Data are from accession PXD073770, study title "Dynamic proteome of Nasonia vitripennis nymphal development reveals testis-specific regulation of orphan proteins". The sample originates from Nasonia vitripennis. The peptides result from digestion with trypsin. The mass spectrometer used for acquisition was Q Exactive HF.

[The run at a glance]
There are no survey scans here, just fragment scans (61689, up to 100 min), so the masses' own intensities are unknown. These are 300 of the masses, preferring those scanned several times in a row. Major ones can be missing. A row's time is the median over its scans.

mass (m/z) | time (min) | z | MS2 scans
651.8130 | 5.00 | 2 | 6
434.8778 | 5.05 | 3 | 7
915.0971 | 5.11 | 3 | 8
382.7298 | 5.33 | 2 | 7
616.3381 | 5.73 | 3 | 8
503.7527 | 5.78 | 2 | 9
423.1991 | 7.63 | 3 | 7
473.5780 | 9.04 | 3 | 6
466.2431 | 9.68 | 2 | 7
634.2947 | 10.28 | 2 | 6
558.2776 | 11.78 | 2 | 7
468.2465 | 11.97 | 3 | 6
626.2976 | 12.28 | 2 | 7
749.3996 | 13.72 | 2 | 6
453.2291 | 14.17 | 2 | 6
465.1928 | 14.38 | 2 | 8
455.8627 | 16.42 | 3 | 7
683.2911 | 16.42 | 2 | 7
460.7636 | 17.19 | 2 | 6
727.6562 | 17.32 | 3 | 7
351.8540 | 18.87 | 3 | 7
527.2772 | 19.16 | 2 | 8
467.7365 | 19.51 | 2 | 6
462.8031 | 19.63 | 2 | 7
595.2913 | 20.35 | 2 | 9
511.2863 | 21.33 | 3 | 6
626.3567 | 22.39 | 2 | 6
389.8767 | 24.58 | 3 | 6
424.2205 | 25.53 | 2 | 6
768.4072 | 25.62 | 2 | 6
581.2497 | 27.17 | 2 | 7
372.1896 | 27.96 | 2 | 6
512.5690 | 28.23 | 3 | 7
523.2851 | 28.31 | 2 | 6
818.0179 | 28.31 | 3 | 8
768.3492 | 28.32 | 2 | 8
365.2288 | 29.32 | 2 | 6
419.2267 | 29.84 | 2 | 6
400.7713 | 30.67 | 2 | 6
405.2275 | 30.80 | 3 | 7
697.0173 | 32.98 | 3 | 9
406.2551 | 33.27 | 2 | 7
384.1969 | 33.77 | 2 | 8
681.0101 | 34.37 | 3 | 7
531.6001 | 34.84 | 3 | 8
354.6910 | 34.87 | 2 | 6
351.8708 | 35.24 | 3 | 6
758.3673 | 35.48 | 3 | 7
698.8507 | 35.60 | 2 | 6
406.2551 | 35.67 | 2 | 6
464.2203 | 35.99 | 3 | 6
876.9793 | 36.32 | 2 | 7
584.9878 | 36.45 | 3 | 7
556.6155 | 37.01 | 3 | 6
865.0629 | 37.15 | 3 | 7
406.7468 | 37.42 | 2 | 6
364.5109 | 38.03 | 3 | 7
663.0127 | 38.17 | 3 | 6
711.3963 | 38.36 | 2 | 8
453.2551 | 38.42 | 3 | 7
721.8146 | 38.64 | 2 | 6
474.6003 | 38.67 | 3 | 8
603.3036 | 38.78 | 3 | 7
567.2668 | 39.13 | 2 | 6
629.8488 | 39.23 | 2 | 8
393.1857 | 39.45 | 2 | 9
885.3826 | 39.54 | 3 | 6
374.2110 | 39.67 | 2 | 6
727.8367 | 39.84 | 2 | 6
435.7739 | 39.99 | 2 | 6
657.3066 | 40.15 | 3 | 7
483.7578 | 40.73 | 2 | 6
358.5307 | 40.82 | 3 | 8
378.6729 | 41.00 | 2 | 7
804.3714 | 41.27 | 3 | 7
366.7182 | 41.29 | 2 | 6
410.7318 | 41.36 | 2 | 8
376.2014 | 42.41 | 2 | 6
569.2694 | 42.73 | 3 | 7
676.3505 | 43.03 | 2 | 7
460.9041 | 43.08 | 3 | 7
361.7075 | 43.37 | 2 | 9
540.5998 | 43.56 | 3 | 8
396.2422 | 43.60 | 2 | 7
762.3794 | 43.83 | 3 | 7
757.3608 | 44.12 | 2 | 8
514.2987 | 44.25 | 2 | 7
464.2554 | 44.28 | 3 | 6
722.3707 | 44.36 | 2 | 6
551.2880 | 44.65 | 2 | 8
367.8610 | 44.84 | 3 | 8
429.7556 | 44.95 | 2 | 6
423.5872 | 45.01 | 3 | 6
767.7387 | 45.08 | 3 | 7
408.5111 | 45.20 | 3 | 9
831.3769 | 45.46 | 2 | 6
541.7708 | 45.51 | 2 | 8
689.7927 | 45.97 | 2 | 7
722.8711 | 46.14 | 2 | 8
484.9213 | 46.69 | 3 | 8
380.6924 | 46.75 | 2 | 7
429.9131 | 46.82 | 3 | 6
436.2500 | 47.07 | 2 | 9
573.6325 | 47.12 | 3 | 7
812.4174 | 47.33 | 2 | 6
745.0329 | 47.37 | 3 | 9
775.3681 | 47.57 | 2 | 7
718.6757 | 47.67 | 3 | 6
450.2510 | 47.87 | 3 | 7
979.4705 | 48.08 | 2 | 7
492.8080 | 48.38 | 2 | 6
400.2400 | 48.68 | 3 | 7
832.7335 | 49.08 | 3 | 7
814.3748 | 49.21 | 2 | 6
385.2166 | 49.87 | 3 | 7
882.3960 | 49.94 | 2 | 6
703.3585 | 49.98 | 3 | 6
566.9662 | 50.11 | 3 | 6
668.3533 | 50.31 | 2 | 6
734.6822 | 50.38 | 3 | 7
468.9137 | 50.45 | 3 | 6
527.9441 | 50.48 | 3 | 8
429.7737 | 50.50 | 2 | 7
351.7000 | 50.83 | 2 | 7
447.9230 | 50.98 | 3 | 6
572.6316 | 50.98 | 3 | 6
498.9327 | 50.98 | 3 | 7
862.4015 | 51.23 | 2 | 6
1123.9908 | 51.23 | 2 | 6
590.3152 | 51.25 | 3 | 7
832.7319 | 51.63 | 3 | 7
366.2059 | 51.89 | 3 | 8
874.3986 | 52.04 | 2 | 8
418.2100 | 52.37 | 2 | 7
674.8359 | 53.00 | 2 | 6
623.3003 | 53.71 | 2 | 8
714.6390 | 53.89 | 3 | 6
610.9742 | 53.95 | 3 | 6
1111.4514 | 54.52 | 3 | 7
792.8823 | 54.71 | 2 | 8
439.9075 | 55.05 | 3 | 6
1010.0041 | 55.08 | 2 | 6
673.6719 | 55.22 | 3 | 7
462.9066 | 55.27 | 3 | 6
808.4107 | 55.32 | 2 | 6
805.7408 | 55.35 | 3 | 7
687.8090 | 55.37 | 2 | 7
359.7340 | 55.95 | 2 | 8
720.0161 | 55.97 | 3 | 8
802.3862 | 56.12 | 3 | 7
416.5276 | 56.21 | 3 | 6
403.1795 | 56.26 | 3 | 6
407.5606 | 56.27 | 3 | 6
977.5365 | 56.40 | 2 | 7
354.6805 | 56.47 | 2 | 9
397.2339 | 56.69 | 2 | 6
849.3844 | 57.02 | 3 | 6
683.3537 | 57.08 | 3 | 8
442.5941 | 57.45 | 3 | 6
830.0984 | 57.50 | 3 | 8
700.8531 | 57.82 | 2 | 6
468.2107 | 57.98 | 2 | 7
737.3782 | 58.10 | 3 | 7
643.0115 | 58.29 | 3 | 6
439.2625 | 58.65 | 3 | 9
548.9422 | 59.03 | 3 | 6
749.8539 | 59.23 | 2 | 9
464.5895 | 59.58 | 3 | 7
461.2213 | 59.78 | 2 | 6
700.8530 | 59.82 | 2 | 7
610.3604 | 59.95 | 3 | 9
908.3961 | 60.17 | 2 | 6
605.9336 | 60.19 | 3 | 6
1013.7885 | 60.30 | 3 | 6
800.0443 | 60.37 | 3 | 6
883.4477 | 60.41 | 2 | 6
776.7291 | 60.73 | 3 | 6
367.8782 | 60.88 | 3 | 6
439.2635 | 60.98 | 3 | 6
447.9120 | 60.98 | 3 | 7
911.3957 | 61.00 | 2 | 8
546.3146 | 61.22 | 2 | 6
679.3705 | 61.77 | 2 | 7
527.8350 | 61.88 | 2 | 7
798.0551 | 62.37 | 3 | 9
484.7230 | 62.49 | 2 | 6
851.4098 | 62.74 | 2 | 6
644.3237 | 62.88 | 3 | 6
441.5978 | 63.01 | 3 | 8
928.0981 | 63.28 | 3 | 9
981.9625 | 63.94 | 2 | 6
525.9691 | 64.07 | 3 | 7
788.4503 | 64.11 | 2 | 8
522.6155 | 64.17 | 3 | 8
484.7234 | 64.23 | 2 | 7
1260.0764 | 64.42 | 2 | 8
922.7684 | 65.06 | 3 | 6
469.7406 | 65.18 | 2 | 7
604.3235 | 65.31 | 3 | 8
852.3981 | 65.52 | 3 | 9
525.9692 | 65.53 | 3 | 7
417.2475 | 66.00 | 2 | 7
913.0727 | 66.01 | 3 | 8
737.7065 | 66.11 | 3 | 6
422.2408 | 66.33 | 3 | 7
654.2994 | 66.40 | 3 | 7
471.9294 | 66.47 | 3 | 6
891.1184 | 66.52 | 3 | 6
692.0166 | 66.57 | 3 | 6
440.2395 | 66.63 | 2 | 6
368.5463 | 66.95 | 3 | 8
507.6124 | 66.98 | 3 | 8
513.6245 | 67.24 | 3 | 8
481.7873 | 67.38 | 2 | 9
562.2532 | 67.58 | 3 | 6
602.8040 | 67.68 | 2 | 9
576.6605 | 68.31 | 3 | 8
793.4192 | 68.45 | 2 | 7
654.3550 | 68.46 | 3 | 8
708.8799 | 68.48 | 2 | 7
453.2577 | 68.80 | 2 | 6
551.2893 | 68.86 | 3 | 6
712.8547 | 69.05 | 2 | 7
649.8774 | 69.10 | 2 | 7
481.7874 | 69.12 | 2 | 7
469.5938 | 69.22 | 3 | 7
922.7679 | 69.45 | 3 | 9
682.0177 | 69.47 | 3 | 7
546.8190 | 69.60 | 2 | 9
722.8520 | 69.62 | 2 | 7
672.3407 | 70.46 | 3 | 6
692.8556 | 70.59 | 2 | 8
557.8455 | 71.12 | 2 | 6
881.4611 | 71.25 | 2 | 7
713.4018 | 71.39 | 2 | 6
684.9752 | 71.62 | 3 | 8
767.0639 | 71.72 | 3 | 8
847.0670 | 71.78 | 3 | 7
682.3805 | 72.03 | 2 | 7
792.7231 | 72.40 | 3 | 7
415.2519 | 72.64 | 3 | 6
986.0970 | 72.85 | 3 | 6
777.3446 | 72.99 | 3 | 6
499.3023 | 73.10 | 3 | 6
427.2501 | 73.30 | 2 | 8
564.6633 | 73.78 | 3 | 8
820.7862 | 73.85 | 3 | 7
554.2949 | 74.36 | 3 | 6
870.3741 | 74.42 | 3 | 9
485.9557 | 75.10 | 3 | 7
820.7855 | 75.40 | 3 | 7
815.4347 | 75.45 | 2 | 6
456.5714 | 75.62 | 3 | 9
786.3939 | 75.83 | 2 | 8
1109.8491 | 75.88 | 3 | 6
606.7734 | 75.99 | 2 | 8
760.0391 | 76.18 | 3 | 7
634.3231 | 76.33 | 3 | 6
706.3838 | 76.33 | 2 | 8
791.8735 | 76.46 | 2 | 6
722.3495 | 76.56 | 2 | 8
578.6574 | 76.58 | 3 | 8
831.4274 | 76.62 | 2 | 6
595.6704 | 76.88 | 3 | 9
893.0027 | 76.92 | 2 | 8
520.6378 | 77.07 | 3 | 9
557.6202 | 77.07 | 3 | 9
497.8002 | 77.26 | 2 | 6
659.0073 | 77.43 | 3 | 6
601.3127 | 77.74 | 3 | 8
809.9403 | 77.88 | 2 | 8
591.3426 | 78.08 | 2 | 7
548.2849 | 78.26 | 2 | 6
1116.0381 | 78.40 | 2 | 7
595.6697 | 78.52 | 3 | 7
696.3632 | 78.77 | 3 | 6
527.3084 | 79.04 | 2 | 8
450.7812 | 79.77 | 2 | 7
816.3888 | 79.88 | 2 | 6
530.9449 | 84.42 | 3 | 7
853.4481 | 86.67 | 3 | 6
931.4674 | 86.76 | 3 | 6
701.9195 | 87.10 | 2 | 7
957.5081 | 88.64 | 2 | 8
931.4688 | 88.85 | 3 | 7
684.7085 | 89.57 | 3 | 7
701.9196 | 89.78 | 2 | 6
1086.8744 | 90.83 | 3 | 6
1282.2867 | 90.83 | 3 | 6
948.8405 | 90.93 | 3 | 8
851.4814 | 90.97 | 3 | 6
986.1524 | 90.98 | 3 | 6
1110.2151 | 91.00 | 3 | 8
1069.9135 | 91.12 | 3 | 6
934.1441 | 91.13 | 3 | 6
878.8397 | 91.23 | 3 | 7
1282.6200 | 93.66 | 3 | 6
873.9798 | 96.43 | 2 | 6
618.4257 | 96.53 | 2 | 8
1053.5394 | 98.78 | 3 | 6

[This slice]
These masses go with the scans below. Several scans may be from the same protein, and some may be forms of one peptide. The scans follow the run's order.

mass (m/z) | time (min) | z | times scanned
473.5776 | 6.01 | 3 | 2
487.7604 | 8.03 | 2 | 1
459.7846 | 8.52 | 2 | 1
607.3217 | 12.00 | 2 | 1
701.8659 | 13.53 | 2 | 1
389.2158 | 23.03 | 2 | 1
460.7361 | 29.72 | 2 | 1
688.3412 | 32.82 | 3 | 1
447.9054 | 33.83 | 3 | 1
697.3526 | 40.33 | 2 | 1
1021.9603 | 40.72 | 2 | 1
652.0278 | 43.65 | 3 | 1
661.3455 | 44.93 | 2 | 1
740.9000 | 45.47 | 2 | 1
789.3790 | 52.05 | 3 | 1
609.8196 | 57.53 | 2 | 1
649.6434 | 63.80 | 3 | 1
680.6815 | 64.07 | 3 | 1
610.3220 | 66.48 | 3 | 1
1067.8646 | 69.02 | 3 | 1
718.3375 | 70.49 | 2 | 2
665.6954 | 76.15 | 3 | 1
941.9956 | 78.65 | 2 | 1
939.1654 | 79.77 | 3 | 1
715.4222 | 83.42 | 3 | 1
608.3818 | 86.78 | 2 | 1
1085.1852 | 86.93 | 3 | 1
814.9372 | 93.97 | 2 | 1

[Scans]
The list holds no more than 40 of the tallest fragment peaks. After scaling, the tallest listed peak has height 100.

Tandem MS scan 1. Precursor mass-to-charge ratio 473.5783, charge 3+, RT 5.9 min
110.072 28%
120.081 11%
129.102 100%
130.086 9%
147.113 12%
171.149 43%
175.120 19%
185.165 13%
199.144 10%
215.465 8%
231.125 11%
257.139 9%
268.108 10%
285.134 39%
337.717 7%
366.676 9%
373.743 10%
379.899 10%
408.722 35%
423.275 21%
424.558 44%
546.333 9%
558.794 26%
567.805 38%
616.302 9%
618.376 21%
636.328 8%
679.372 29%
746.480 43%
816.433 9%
Best hit: none found

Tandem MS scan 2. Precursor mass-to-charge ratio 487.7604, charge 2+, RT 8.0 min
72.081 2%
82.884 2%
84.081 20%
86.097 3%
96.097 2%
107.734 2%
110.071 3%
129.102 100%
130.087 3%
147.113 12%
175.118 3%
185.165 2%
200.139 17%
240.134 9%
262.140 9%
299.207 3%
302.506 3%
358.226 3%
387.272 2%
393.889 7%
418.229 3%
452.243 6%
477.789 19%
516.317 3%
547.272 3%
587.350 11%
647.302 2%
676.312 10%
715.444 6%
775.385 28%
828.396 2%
Best hit: AKVEEGVDK (confident)
Source protein: Nucleoplasmin core domain-containing protein (A0A7M7T9X8)
Fragment annotation: y1+ = 147.11, y2+ = 262.14, y4+ = 418.23, y5+ = 547.27, y6+ = 676.31, y7+ = 775.39, y8++ = 452.24, b2+ = 200.14, b3+ = 299.21, y1-H2O+ = 129.10, y1-NH3+ = 130.09, Imm-V = 72.08, Imm-K-NH3 = 84.08

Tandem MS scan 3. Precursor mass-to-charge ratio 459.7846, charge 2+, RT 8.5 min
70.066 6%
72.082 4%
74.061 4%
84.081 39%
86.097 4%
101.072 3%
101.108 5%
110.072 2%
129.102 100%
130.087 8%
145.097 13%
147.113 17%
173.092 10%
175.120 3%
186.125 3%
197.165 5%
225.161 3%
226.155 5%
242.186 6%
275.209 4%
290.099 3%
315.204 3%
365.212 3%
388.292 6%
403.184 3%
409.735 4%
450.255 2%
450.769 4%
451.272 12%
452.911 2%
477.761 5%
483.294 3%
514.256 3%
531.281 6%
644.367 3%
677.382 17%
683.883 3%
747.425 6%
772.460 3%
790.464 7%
Best hit: KLSSDLKK (confident)
Source protein: Nucleoplasmin core domain-containing protein (A0A7M7T9X8)
Fragment annotation: y1+ = 147.11, y2+ = 275.21, y3+ = 388.29, y6+ = 677.38, y7+ = 790.46, b2+ = 242.19, b5+ = 531.28, b6+ = 644.37, b7+ = 772.46, y1-H2O+ = 129.10, y1-NH3+ = 130.09, b2-NH3+ = 225.16, b5-NH3+ = 514.26, a1+ = 101.11, prec-NH3++ = 451.27, int. SSD = 290.10, int. LSSD = 403.18, Imm-K-NH3 = 84.08, Imm-L/I = 86.10

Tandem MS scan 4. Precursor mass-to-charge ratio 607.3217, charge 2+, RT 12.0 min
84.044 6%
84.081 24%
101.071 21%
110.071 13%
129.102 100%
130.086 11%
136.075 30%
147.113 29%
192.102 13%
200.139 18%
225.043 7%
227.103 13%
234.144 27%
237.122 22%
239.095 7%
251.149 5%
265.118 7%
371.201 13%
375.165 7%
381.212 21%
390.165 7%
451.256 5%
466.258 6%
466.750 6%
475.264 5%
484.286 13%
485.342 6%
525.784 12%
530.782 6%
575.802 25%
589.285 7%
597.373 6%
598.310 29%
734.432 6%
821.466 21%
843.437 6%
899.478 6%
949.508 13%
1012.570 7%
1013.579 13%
Best hit: YTQSHILHSK (confident)
Source protein: TIP41-like protein (100117020, A0A7M7H2U2)
Fragment annotation: y1+ = 147.11, y2+ = 234.14, y3+ = 371.20, y4+ = 484.29, y5+ = 597.37, y6+ = 734.43, y7+ = 821.47, y8+ = 949.51, y8++ = 475.26, y9++ = 525.78, b2+ = 265.12, b7+ = 843.44, y1-H2O+ = 129.10, y1-NH3+ = 130.09, y8-H2O++ = 466.26, y8-NH3++ = 466.75, b3-H2O+ = 375.17, a2+ = 237.12, prec-H2O++ = 598.31, int. HI = 251.15, Imm-Q-NH3 = 84.04, Imm-K-NH3 = 84.08, Imm-Q = 101.07, Imm-H = 110.07, Imm-Y = 136.08

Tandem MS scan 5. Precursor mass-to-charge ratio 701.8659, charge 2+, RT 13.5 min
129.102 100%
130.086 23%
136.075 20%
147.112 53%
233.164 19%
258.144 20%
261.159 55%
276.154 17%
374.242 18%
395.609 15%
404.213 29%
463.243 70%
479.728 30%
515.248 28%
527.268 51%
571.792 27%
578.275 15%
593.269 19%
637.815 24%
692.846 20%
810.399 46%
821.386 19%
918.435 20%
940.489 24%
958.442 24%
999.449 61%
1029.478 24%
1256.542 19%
Best hit: LFIAHKDDC(cam)RK (confident)
Source protein: Chitinase (A0A7M7QHC3)
Fragment annotation: y1+ = 147.11, y3+ = 463.24, y4+ = 578.28, y6+ = 821.39, y7+ = 958.44, y7++ = 479.73, y8+ = 1029.48, y8++ = 515.25, y9++ = 571.79, b2+ = 261.16, b3+ = 374.24, b8+ = 940.49, y1-H2O+ = 129.10, y1-NH3+ = 130.09, a2+ = 233.16
Probable co-eluting peptide: YADSRPPPDGAEK, 2+, precursor 701.84. Ions: y2+ = 276.15, y4+ = 404.21, b5+ = 593.27, y8+ = 810.40, b9+ = 999.45

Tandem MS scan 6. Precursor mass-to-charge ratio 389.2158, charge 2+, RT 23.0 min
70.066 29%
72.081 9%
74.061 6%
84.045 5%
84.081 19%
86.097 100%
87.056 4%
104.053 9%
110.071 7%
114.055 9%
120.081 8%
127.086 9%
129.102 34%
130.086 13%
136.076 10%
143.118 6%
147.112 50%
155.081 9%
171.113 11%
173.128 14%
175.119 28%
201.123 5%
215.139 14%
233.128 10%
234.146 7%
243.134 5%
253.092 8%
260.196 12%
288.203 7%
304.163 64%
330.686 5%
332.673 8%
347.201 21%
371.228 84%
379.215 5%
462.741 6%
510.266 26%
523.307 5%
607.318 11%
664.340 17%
Best hit: IGPYATR (confident)
Source protein: Chitinase (A0A7M7QHC3)
Fragment annotation: y1+ = 175.12, y3+ = 347.20, y4+ = 510.27, y5+ = 607.32, y5++ = 304.16, y6+ = 664.34, y6++ = 332.67, b2+ = 171.11, a2+ = 143.12, int. GP-CO = 127.09, int. GP = 155.08, Imm-P = 70.07, Imm-T = 74.06, Imm-L/I = 86.10, Imm-Y = 136.08

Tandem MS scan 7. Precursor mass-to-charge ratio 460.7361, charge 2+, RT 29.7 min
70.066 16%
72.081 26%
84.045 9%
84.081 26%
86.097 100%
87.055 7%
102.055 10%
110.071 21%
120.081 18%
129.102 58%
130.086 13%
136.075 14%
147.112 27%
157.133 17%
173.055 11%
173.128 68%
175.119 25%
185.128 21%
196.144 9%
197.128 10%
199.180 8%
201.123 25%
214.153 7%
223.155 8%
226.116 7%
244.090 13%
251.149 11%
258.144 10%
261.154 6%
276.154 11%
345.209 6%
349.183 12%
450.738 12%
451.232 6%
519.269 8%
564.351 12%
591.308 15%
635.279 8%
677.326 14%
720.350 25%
Best hit: SLEELSSR (leaning)
Source protein: Protein detached (A0A7M7Q8D5), if the peptide is right
Fragment annotation: y1+ = 175.12, y3+ = 349.18, y5+ = 591.31, y6+ = 720.35, b2+ = 201.12, a2+ = 173.13, Imm-E-H2O = 84.05, Imm-L/I = 86.10, Imm-E = 102.06

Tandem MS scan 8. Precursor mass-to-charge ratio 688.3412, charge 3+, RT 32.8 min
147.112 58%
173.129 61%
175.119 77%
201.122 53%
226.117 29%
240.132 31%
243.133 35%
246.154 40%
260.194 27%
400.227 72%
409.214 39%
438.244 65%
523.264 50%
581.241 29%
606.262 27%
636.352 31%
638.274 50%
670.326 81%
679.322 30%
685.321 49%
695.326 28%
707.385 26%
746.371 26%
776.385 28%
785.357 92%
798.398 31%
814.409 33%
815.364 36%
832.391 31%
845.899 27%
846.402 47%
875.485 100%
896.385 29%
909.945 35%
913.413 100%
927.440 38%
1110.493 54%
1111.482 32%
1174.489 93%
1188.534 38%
Best hit: NRGDIELESSSPAAHVPQR (fairly confident)
Source protein: Protein detached (A0A7M7Q8D5)
Fragment annotation: y1+ = 175.12, y3+ = 400.23, y5+ = 636.35, y6+ = 707.39, y8+ = 875.49, y8++ = 438.24, b6+ = 685.32, b7+ = 798.40, b8+ = 927.44, b11+ = 1188.53, b16++ = 832.39, int. PAA = 240.13

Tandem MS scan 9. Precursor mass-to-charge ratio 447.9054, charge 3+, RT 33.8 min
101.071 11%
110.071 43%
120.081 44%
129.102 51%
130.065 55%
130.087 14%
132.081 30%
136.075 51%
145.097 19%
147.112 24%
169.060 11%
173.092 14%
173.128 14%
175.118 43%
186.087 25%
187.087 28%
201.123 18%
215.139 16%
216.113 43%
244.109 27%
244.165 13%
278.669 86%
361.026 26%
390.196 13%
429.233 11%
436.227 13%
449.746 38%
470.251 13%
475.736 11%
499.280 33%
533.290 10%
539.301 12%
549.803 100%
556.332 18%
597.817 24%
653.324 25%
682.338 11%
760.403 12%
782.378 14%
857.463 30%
Best hit: GWTVVQDPQRR (confident)
Source protein: Chitinase (A0A7M7QHC3)
Fragment annotation: y1+ = 175.12, y4+ = 556.33, y4++ = 278.67, y7++ = 449.75, y8++ = 499.28, y9++ = 549.80, b2+ = 244.11, y4-NH3+ = 539.30, a2+ = 216.11, Imm-Q = 101.07

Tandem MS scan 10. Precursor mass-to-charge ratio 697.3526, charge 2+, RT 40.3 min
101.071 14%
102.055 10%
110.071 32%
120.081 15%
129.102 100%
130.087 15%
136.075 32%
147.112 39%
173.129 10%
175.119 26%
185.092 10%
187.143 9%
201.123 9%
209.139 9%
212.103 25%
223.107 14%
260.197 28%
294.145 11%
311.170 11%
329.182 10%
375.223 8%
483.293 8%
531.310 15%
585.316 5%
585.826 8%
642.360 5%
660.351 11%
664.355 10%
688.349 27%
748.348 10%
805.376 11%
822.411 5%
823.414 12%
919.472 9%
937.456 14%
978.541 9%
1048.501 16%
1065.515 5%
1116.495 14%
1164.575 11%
Best hit: QTVQNYEGVDIK (confident)
Source protein: Protein detached (A0A7M7Q8D5)
Fragment annotation: y1+ = 147.11, y2+ = 260.20, y3+ = 375.22, y5+ = 531.31, y6+ = 660.35, y7+ = 823.41, y8+ = 937.46, y9+ = 1065.52, y10+ = 1164.58, b3+ = 329.18, y1-H2O+ = 129.10, y1-NH3+ = 130.09, y9-NH3+ = 1048.50, b2-H2O+ = 212.10, b3-H2O+ = 311.17, b10-H2O+ = 1116.50, a1+ = 101.07, prec-H2O++ = 688.35, int. TV-CO = 173.13, int. TV = 201.12, Imm-E = 102.06, Imm-Y = 136.08

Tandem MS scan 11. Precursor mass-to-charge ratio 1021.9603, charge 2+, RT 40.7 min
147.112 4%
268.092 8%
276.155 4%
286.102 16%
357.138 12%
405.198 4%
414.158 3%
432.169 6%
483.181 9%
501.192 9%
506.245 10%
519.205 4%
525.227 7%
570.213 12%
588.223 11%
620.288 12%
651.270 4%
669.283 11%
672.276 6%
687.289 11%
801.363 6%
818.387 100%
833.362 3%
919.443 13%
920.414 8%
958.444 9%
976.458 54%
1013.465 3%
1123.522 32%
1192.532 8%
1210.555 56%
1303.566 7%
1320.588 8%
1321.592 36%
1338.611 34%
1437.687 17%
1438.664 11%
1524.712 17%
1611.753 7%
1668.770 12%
Best hit: DSTAGSSVQSFGTPTNTEEK (confident)
Source protein: TIP41-like protein (100117020, A0A7M7H2U2)
Fragment annotation: y1+ = 147.11, y2+ = 276.16, y3+ = 405.20, y4+ = 506.25, y5+ = 620.29, y7+ = 818.39, y8+ = 919.44, y9+ = 976.46, y10+ = 1123.52, y11+ = 1210.56, y12+ = 1338.61, y13+ = 1437.69, y14+ = 1524.71, y15+ = 1611.75, y16+ = 1668.77, b5+ = 432.17, b6+ = 519.21, b9+ = 833.36, y7-NH3+ = 801.36, y9-H2O+ = 958.44, y11-H2O+ = 1192.53, y12-H2O+ = 1320.59, y12-NH3+ = 1321.59, b3-H2O+ = 286.10, b4-H2O+ = 357.14, b5-H2O+ = 414.16, b6-H2O+ = 501.19, b7-H2O+ = 588.22, b8-H2O+ = 687.29

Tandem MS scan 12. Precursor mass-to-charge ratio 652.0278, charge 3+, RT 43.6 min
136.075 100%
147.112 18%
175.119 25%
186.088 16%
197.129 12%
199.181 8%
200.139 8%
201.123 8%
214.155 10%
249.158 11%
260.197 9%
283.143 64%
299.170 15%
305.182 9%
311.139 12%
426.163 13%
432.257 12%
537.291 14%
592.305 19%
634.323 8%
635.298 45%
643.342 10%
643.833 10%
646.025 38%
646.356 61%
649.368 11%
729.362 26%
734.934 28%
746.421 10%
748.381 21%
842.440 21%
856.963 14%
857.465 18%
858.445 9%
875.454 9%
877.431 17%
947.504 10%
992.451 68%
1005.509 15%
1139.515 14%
Best hit: QLEDKRPIVENSLLSGR (fairly confident)
Source protein: Protein detached (A0A7M7Q8D5)
Fragment annotation: y1+ = 175.12, y4+ = 432.26, y7+ = 746.42, y8+ = 875.45, y13++ = 734.93, y15++ = 856.96, y8-NH3+ = 858.45, a2+ = 214.16, prec-H2O+++ = 646.03, prec-NH3+++ = 646.36, y15++ 13C = 857.47

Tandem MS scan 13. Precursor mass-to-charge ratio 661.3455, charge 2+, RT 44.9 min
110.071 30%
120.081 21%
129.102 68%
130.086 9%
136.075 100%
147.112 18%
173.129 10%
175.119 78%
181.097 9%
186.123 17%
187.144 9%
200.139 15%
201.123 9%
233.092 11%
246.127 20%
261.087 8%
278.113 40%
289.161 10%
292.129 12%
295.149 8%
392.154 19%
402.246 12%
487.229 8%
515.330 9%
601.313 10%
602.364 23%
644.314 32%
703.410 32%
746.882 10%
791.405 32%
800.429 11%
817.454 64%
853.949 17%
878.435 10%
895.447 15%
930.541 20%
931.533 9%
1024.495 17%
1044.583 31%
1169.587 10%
Best hit: YNNLNTSIINR (confident)
Source protein: Protein detached (A0A7M7Q8D5)
Fragment annotation: y1+ = 175.12, y2+ = 289.16, y3+ = 402.25, y4+ = 515.33, y5+ = 602.36, y6+ = 703.41, y7+ = 817.45, y8+ = 930.54, y9+ = 1044.58, b2+ = 278.11, b3+ = 392.15, y7-NH3+ = 800.43, b2-NH3+ = 261.09, b4-H2O+ = 487.23, int. SI-CO = 173.13, int. SI = 201.12, Imm-Y = 136.08

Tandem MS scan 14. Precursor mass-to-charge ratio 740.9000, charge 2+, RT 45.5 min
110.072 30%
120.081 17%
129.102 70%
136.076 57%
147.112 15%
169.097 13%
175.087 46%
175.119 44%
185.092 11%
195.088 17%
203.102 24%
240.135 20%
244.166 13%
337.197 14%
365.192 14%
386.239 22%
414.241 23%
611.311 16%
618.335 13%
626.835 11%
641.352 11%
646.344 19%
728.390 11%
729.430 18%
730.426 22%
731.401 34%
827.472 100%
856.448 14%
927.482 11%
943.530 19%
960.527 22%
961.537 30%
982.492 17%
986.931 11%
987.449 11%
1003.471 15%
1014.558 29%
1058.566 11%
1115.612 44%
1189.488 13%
Best hit: AVGHTADVLEAQLR with an M+1 precursor (fairly confident)
Source protein: Protein detached (A0A7M7Q8D5)
Fragment annotation: y1+ = 175.12, y6+ = 729.43, y8+ = 943.53, y9+ = 1014.56, y10+ = 1115.61, y11++ = 626.84, b4+ = 365.19, y11-NH3++ = 618.34, y12-H2O++ = 646.34, a4+ = 337.20, prec-H2O++ = 731.40, Imm-H = 110.07

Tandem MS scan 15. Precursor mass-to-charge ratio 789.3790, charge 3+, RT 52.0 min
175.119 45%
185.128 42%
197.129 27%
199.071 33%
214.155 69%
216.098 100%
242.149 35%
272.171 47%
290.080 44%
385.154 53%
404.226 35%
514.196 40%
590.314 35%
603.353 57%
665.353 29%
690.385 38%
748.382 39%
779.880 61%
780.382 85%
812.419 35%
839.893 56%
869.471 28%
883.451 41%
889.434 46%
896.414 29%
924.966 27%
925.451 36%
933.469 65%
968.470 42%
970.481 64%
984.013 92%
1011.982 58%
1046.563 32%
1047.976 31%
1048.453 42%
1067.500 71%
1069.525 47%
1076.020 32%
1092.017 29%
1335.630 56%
Best hit: SQQSSAVSDEEC(cam)NKLISNLEK (fairly confident)
Source protein: Protein detached (A0A7M7Q8D5)
Fragment annotation: y5+ = 590.31, y14++ = 839.89, y15++ = 889.43, y17++ = 968.47, y18++ = 1011.98, y19++ = 1076.02, b2+ = 216.10, y19-NH3++ = 1067.50, b2-NH3+ = 199.07

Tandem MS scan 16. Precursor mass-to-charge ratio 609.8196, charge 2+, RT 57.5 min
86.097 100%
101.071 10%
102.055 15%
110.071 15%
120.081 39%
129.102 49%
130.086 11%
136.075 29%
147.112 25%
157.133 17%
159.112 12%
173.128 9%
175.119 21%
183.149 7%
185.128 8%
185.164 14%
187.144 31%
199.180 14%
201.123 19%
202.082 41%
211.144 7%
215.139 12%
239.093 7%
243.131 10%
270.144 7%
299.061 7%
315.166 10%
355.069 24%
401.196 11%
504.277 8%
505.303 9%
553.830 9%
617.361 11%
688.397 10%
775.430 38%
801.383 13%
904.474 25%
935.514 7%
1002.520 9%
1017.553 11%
Best hit: SNLESALELSR (confident)
Source protein: Protein detached (A0A7M7Q8D5)
Fragment annotation: y1+ = 175.12, y4+ = 504.28, y5+ = 617.36, y6+ = 688.40, y7+ = 775.43, y8+ = 904.47, y9+ = 1017.55, b2+ = 202.08, b3+ = 315.17, Imm-L/I = 86.10, Imm-E = 102.06

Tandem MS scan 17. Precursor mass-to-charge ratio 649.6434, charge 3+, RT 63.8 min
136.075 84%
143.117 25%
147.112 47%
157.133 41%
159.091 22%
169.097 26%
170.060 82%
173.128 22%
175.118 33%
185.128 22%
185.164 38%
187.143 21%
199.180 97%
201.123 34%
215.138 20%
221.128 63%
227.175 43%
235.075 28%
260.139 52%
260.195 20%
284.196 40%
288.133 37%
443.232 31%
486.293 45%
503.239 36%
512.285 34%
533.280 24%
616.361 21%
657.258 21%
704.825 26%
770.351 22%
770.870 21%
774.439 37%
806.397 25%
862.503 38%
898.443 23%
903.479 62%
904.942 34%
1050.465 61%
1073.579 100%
Best hit: no reliable match

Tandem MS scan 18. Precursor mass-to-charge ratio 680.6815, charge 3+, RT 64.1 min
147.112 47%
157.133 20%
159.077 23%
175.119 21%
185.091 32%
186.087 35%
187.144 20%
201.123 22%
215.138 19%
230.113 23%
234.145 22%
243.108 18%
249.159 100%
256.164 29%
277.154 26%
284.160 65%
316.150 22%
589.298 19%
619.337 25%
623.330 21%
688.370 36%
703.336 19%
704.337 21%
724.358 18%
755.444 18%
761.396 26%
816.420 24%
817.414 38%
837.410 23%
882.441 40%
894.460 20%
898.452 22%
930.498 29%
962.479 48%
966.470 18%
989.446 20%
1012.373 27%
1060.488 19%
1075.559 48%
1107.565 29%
Best hit: YLNQTEAINVDKDLFEK (fairly confident)
Source protein: NAD(P)H-hydrate epimerase (A0A7M7LJC4)
Fragment annotation: y1+ = 147.11, y7+ = 894.46, y9+ = 1107.57, y13++ = 761.40, y15++ = 882.44, b2+ = 277.15, y14-H2O++ = 816.42, a2+ = 249.16

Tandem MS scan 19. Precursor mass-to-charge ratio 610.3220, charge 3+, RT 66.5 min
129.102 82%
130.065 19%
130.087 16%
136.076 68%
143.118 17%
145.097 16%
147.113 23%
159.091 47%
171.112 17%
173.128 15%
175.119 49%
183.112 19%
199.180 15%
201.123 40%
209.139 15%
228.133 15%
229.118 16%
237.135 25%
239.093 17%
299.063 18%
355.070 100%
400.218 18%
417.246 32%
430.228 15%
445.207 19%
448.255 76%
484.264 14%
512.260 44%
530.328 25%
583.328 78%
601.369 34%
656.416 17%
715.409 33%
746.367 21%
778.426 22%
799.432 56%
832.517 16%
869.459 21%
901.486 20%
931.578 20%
Best hit: EVNKLSEQWNALIER (confident)
Source protein: Protein detached (A0A7M7Q8D5)
Fragment annotation: y1+ = 175.12, y3+ = 417.25, y4+ = 530.33, y5+ = 601.37, y6+ = 715.41, y7+ = 901.49, b2+ = 229.12, y3-NH3+ = 400.22, a2+ = 201.12, Imm-W = 159.09

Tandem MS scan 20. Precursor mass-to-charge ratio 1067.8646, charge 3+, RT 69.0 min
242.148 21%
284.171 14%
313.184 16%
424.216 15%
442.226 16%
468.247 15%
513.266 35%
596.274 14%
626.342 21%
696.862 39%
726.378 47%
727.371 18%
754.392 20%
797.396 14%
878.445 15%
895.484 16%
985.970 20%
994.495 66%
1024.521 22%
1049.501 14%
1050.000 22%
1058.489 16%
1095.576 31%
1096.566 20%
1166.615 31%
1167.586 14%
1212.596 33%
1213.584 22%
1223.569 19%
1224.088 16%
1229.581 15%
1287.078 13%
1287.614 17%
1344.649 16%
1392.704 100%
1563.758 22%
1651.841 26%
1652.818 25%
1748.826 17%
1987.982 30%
Best hit: LAGAEALQSGWQPAAANGNPEAAEQLEQLHK with an M+2 precursor (fairly confident)
Source protein: Protein detached (A0A7M7Q8D5)
Fragment annotation: y2+ = 284.17, y7+ = 895.48, y8+ = 1024.52, y9+ = 1095.58, y10+ = 1166.62, y12+ = 1392.70, y12++ = 696.86, y14+ = 1563.76, y16+ = 1748.83, y19+ = 1987.98, y19++ = 994.50, y23++ = 1223.57, y24++ = 1287.61, b3+ = 242.15, b4+ = 313.18, b5+ = 442.23, b6+ = 513.27, b7+ = 626.34, b8+ = 754.39, b12+ = 1212.60, y19-NH3++ = 985.97, y20-H2O++ = 1049.50, y20-NH3++ = 1050.00, b5-H2O+ = 424.22

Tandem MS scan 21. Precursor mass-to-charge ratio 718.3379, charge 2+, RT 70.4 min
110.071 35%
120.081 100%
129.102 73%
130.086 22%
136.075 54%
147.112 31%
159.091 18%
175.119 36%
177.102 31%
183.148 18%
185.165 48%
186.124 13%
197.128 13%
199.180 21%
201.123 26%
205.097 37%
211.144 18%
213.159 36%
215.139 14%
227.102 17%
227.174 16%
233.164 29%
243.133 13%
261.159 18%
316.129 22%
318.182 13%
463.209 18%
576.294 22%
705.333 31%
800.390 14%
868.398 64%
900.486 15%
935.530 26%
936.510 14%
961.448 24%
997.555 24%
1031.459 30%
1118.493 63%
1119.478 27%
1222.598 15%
Best hit: GFLSYYEIC(cam)QR (confident)
Source protein: Chitinase (A0A7M7QHC3)
Fragment annotation: y1+ = 175.12, y3+ = 463.21, y4+ = 576.29, y5+ = 705.33, y6+ = 868.40, y7+ = 1031.46, y8+ = 1118.49, b2+ = 205.10, b3+ = 318.18, a2+ = 177.10, int. LS = 201.12, int. EI-CO = 215.14, int. FL-CO = 233.16, int. EI = 243.13, int. FL = 261.16, Imm-F = 120.08, Imm-Y = 136.08

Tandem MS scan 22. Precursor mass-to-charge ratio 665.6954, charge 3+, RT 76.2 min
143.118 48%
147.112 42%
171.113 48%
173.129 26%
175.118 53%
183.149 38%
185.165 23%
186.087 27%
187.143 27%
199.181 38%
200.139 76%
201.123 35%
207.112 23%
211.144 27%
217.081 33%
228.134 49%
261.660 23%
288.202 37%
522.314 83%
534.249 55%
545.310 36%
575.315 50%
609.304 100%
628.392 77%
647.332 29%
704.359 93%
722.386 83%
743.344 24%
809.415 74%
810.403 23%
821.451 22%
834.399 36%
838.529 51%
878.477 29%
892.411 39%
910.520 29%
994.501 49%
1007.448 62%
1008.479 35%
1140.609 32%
Best hit: KLVMGVPLYGQSFSLAER (fairly confident)
Source protein: Chitinase (A0A7M7QHC3)
Fragment annotation: y1+ = 175.12, y5+ = 575.32, y6+ = 722.39, y7+ = 809.42, y9+ = 994.50, b6+ = 628.39, b8+ = 838.53, y6-H2O+ = 704.36, b4-NH3++ = 228.13

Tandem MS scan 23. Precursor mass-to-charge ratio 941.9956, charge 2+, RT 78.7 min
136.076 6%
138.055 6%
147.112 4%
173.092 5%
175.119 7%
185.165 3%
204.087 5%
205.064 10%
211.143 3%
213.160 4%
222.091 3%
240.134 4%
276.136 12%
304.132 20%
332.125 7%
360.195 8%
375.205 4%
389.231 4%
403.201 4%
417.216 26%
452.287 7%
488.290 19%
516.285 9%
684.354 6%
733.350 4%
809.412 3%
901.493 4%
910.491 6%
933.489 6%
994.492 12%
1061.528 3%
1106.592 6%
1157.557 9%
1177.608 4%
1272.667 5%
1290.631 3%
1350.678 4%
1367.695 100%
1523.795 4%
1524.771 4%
Against scan 22, the neutral mass is about 112.09 Da lighter. Shared peaks include that scan's y1+, y7+ and y9+.
Best hit: LVM(ox)GVPLYGQSFSLAER (fairly confident)
Source protein: Chitinase (A0A7M7QHC3)
Fragment annotation: y1+ = 175.12, y7+ = 809.41, y9+ = 994.49, y10+ = 1157.56, y12+ = 1367.70, y12++ = 684.35, y14+ = 1523.80, b2+ = 213.16, b3+ = 360.20, b4+ = 417.22, b5+ = 516.29, y12-NH3+ = 1350.68, b5-CH4SO+ = 452.29, a2+ = 185.17, a5+ = 488.29, int. M(ox)G = 205.06, int. PL = 211.14, int. VM(ox)G = 304.13, int. VM(ox)GV = 403.20, Imm-Y = 136.08

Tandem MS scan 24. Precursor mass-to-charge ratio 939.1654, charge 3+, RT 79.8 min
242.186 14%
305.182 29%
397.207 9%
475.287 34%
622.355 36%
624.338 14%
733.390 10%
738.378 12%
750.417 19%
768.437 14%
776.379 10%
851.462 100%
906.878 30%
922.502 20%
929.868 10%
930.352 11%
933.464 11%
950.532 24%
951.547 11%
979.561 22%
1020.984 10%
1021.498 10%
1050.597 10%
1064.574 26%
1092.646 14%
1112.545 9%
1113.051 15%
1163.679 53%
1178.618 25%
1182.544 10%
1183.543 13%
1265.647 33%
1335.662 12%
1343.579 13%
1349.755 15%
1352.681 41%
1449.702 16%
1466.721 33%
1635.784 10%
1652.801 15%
Best hit: IKPGLEGAVNLAWNSSNNVTQFGLGTK (confident)
Source protein: Voltage-dependent anion-selective channel protein 3 (100120516, A0A7M7GKF6)
Fragment annotation: y3+ = 305.18, y5+ = 475.29, y6+ = 622.36, y7+ = 750.42, y8+ = 851.46, y9+ = 950.53, y10+ = 1064.57, y11+ = 1178.62, y12+ = 1265.65, y13+ = 1352.68, y14+ = 1466.72, y15+ = 1652.80, b2+ = 242.19, b10+ = 979.56, b11+ = 1092.65, b12+ = 1163.68, b13+ = 1349.76, y7-NH3+ = 733.39, y13-NH3+ = 1335.66, y14-NH3+ = 1449.70, y15-NH3+ = 1635.78, int. PGLE = 397.21

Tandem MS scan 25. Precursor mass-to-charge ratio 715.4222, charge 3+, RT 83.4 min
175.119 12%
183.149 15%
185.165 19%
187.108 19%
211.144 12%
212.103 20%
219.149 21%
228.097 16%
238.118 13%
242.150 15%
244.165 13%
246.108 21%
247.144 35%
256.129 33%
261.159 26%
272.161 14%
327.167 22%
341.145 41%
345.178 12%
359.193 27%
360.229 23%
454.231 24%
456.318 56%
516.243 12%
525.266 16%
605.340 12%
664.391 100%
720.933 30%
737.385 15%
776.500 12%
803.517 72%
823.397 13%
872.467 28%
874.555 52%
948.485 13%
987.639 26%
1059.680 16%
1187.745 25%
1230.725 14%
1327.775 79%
Best hit: VSSALFVLPNEIAPHLPLVK (confident)
Source protein: TIP41-like protein (100117020, A0A7M7H2U2)
Fragment annotation: y4+ = 456.32, y7+ = 803.52, y8+ = 874.56, y9+ = 987.64, y11+ = 1230.73, y12+ = 1327.78, y12++ = 664.39, y13++ = 720.93, b2+ = 187.11, b4+ = 345.18, b6+ = 605.34, b3-H2O+ = 256.13, b4-H2O+ = 327.17, int. LP-CO = 183.15, int. LP = 211.14, int. PN = 212.10, int. FV-CO = 219.15, int. SSA-H2O = 228.10, int. SSA = 246.11, int. FV = 247.14, int. LF = 261.16, int. SAL = 272.16, int. PNE = 341.15, int. SSAL = 359.19, int. LFV = 360.23, int. LPNE = 454.23, int. PNEIA = 525.27

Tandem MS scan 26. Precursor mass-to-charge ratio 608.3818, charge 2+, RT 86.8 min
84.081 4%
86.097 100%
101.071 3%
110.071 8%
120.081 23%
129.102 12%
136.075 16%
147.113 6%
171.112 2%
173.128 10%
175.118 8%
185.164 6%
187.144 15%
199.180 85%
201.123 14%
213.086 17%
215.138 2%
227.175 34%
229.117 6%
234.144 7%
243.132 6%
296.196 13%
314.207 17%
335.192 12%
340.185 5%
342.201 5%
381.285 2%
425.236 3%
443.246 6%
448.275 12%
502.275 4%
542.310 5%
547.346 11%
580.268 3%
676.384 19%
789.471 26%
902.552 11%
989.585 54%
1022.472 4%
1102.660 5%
Best hit: LLSLLEVLTSK (confident)
Source protein: Protein detached (A0A7M7Q8D5)
Fragment annotation: y1+ = 147.11, y2+ = 234.14, y3+ = 335.19, y4+ = 448.28, y5+ = 547.35, y6+ = 676.38, y7+ = 789.47, y8+ = 902.55, y9+ = 989.59, y10+ = 1102.66, b2+ = 227.18, b3+ = 314.21, y1-H2O+ = 129.10, b3-H2O+ = 296.20, a2+ = 199.18, int. LS-CO = 173.13, int. LT-CO = 187.14, int. LS = 201.12, int. LT = 215.14, int. EV = 229.12, int. LE = 243.13, int. LEV = 342.20, int. SLLE = 443.25, Imm-K-NH3 = 84.08, Imm-L/I = 86.10

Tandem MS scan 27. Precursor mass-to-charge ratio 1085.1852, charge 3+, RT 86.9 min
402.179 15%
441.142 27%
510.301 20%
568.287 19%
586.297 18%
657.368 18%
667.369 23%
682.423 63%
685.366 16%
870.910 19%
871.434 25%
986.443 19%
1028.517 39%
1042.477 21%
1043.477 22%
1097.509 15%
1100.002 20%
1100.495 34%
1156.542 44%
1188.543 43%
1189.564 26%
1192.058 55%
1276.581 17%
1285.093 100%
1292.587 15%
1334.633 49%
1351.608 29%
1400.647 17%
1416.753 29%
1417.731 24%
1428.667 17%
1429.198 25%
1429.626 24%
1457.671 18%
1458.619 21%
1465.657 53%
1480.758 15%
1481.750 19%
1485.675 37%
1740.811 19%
Best hit: LGLGGGMVWALDLDDFKNYC(cam)GC(cam)EPSPLLR (confident)
Source protein: Chitinase (A0A7M7QHC3)
Fragment annotation: y6+ = 682.42, y9+ = 1028.52, y10+ = 1188.54, y11+ = 1351.61, y12+ = 1465.66, y14+ = 1740.81, y14++ = 870.91, y17++ = 1042.48, y18++ = 1100.00, y19++ = 1156.54, y20++ = 1192.06, y21++ = 1285.09, y22++ = 1334.63, y24++ = 1428.67, y26++ = 1485.68, b7+ = 586.30, b8+ = 685.37, b9+ = 871.43, y21-NH3++ = 1276.58, b7-H2O+ = 568.29, b8-H2O+ = 667.37, y18++ 13C = 1100.50

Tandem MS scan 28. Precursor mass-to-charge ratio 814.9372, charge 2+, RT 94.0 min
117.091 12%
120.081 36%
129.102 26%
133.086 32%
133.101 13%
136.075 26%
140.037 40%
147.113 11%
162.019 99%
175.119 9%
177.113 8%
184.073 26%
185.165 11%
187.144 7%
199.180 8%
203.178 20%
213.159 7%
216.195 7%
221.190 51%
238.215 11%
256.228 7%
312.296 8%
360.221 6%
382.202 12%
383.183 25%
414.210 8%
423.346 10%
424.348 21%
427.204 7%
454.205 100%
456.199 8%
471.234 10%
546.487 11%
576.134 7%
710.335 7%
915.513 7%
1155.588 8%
Best hit: unknown

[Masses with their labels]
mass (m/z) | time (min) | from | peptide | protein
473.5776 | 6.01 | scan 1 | unknown | -
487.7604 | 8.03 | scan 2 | AKVEEGVDK | Nucleoplasmin core domain-containing protein (A0A7M7T9X8)
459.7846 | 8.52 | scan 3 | KLSSDLKK | Nucleoplasmin core domain-containing protein (A0A7M7T9X8)
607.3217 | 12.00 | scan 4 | YTQSHILHSK | TIP41-like protein (A0A7M7H2U2)
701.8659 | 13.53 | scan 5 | LFIAHKDDC(cam)RK | Chitinase (A0A7M7QHC3)
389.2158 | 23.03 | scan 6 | IGPYATR | Chitinase (A0A7M7QHC3)
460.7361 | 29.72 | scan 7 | SLEELSSR (uncertain) | Protein detached (A0A7M7Q8D5), if the peptide is right
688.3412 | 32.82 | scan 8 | NRGDIELESSSPAAHVPQR | Protein detached (A0A7M7Q8D5)
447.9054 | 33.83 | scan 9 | GWTVVQDPQRR | Chitinase (A0A7M7QHC3)
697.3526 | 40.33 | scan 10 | QTVQNYEGVDIK | Protein detached (A0A7M7Q8D5)
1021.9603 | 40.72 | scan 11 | DSTAGSSVQSFGTPTNTEEK | TIP41-like protein (A0A7M7H2U2)
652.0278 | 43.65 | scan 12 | QLEDKRPIVENSLLSGR | Protein detached (A0A7M7Q8D5)
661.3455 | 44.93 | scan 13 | YNNLNTSIINR | Protein detached (A0A7M7Q8D5)
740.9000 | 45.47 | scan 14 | AVGHTADVLEAQLR with an M+1 precursor | Protein detached (A0A7M7Q8D5)
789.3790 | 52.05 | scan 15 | SQQSSAVSDEEC(cam)NKLISNLEK | Protein detached (A0A7M7Q8D5)
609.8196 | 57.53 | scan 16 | SNLESALELSR | Protein detached (A0A7M7Q8D5)
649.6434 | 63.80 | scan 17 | unknown | -
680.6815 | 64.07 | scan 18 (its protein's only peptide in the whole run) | YLNQTEAINVDKDLFEK | NAD(P)H-hydrate epimerase (A0A7M7LJC4) (rests on one peptide)
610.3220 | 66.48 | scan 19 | EVNKLSEQWNALIER | Protein detached (A0A7M7Q8D5)
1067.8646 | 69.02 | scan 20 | LAGAEALQSGWQPAAANGNPEAAEQLEQLHK with an M+2 precursor | Protein detached (A0A7M7Q8D5)
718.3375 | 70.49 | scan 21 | GFLSYYEIC(cam)QR | Chitinase (A0A7M7QHC3)
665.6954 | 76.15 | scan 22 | KLVMGVPLYGQSFSLAER | Chitinase (A0A7M7QHC3)
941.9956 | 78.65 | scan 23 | LVM(ox)GVPLYGQSFSLAER | Chitinase (A0A7M7QHC3)
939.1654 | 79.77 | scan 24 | IKPGLEGAVNLAWNSSNNVTQFGLGTK | Voltage-dependent anion-selective channel protein 3 (A0A7M7GKF6)
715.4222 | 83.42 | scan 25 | VSSALFVLPNEIAPHLPLVK | TIP41-like protein (A0A7M7H2U2)
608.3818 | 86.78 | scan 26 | LLSLLEVLTSK | Protein detached (A0A7M7Q8D5)
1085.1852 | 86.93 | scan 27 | LGLGGGMVWALDLDDFKNYC(cam)GC(cam)EPSPLLR | Chitinase (A0A7M7QHC3)
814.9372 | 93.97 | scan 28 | unknown | -

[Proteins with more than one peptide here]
- Scans 2 and 3: 2 peptides of Nucleoplasmin core domain-containing protein (A0A7M7T9X8). These scans cover residues 150-157 and 163-171 of its 171 residues.
- Scans 4, 11 and 25: 3 peptides of TIP41-like protein (100117020, A0A7M7H2U2). These scans cover residues 31-40, 250-269 and 310-329 of its 329 residues.
- Scans 5, 6, 9, 21, 22, 23 and 27: 7 peptides of Chitinase (A0A7M7QHC3). These scans cover residues 1630-1647, 1670-1680, 1685-1695, 1725-1753, 1840-1850 and 2247-2253 of its 2321 residues.
- Scans 8, 10, 12, 13, 14, 15, 16, 19, 20 and 26: 10 peptides of Protein detached (A0A7M7Q8D5). These scans cover residues 88-98, 184-195, 1561-1571, 2704-2724, 2834-2852, 3034-3047, 3096-3106, 3281-3297, 3341-3355 and 3384-3414 of its 4131 residues. Scan 7 may belong here too.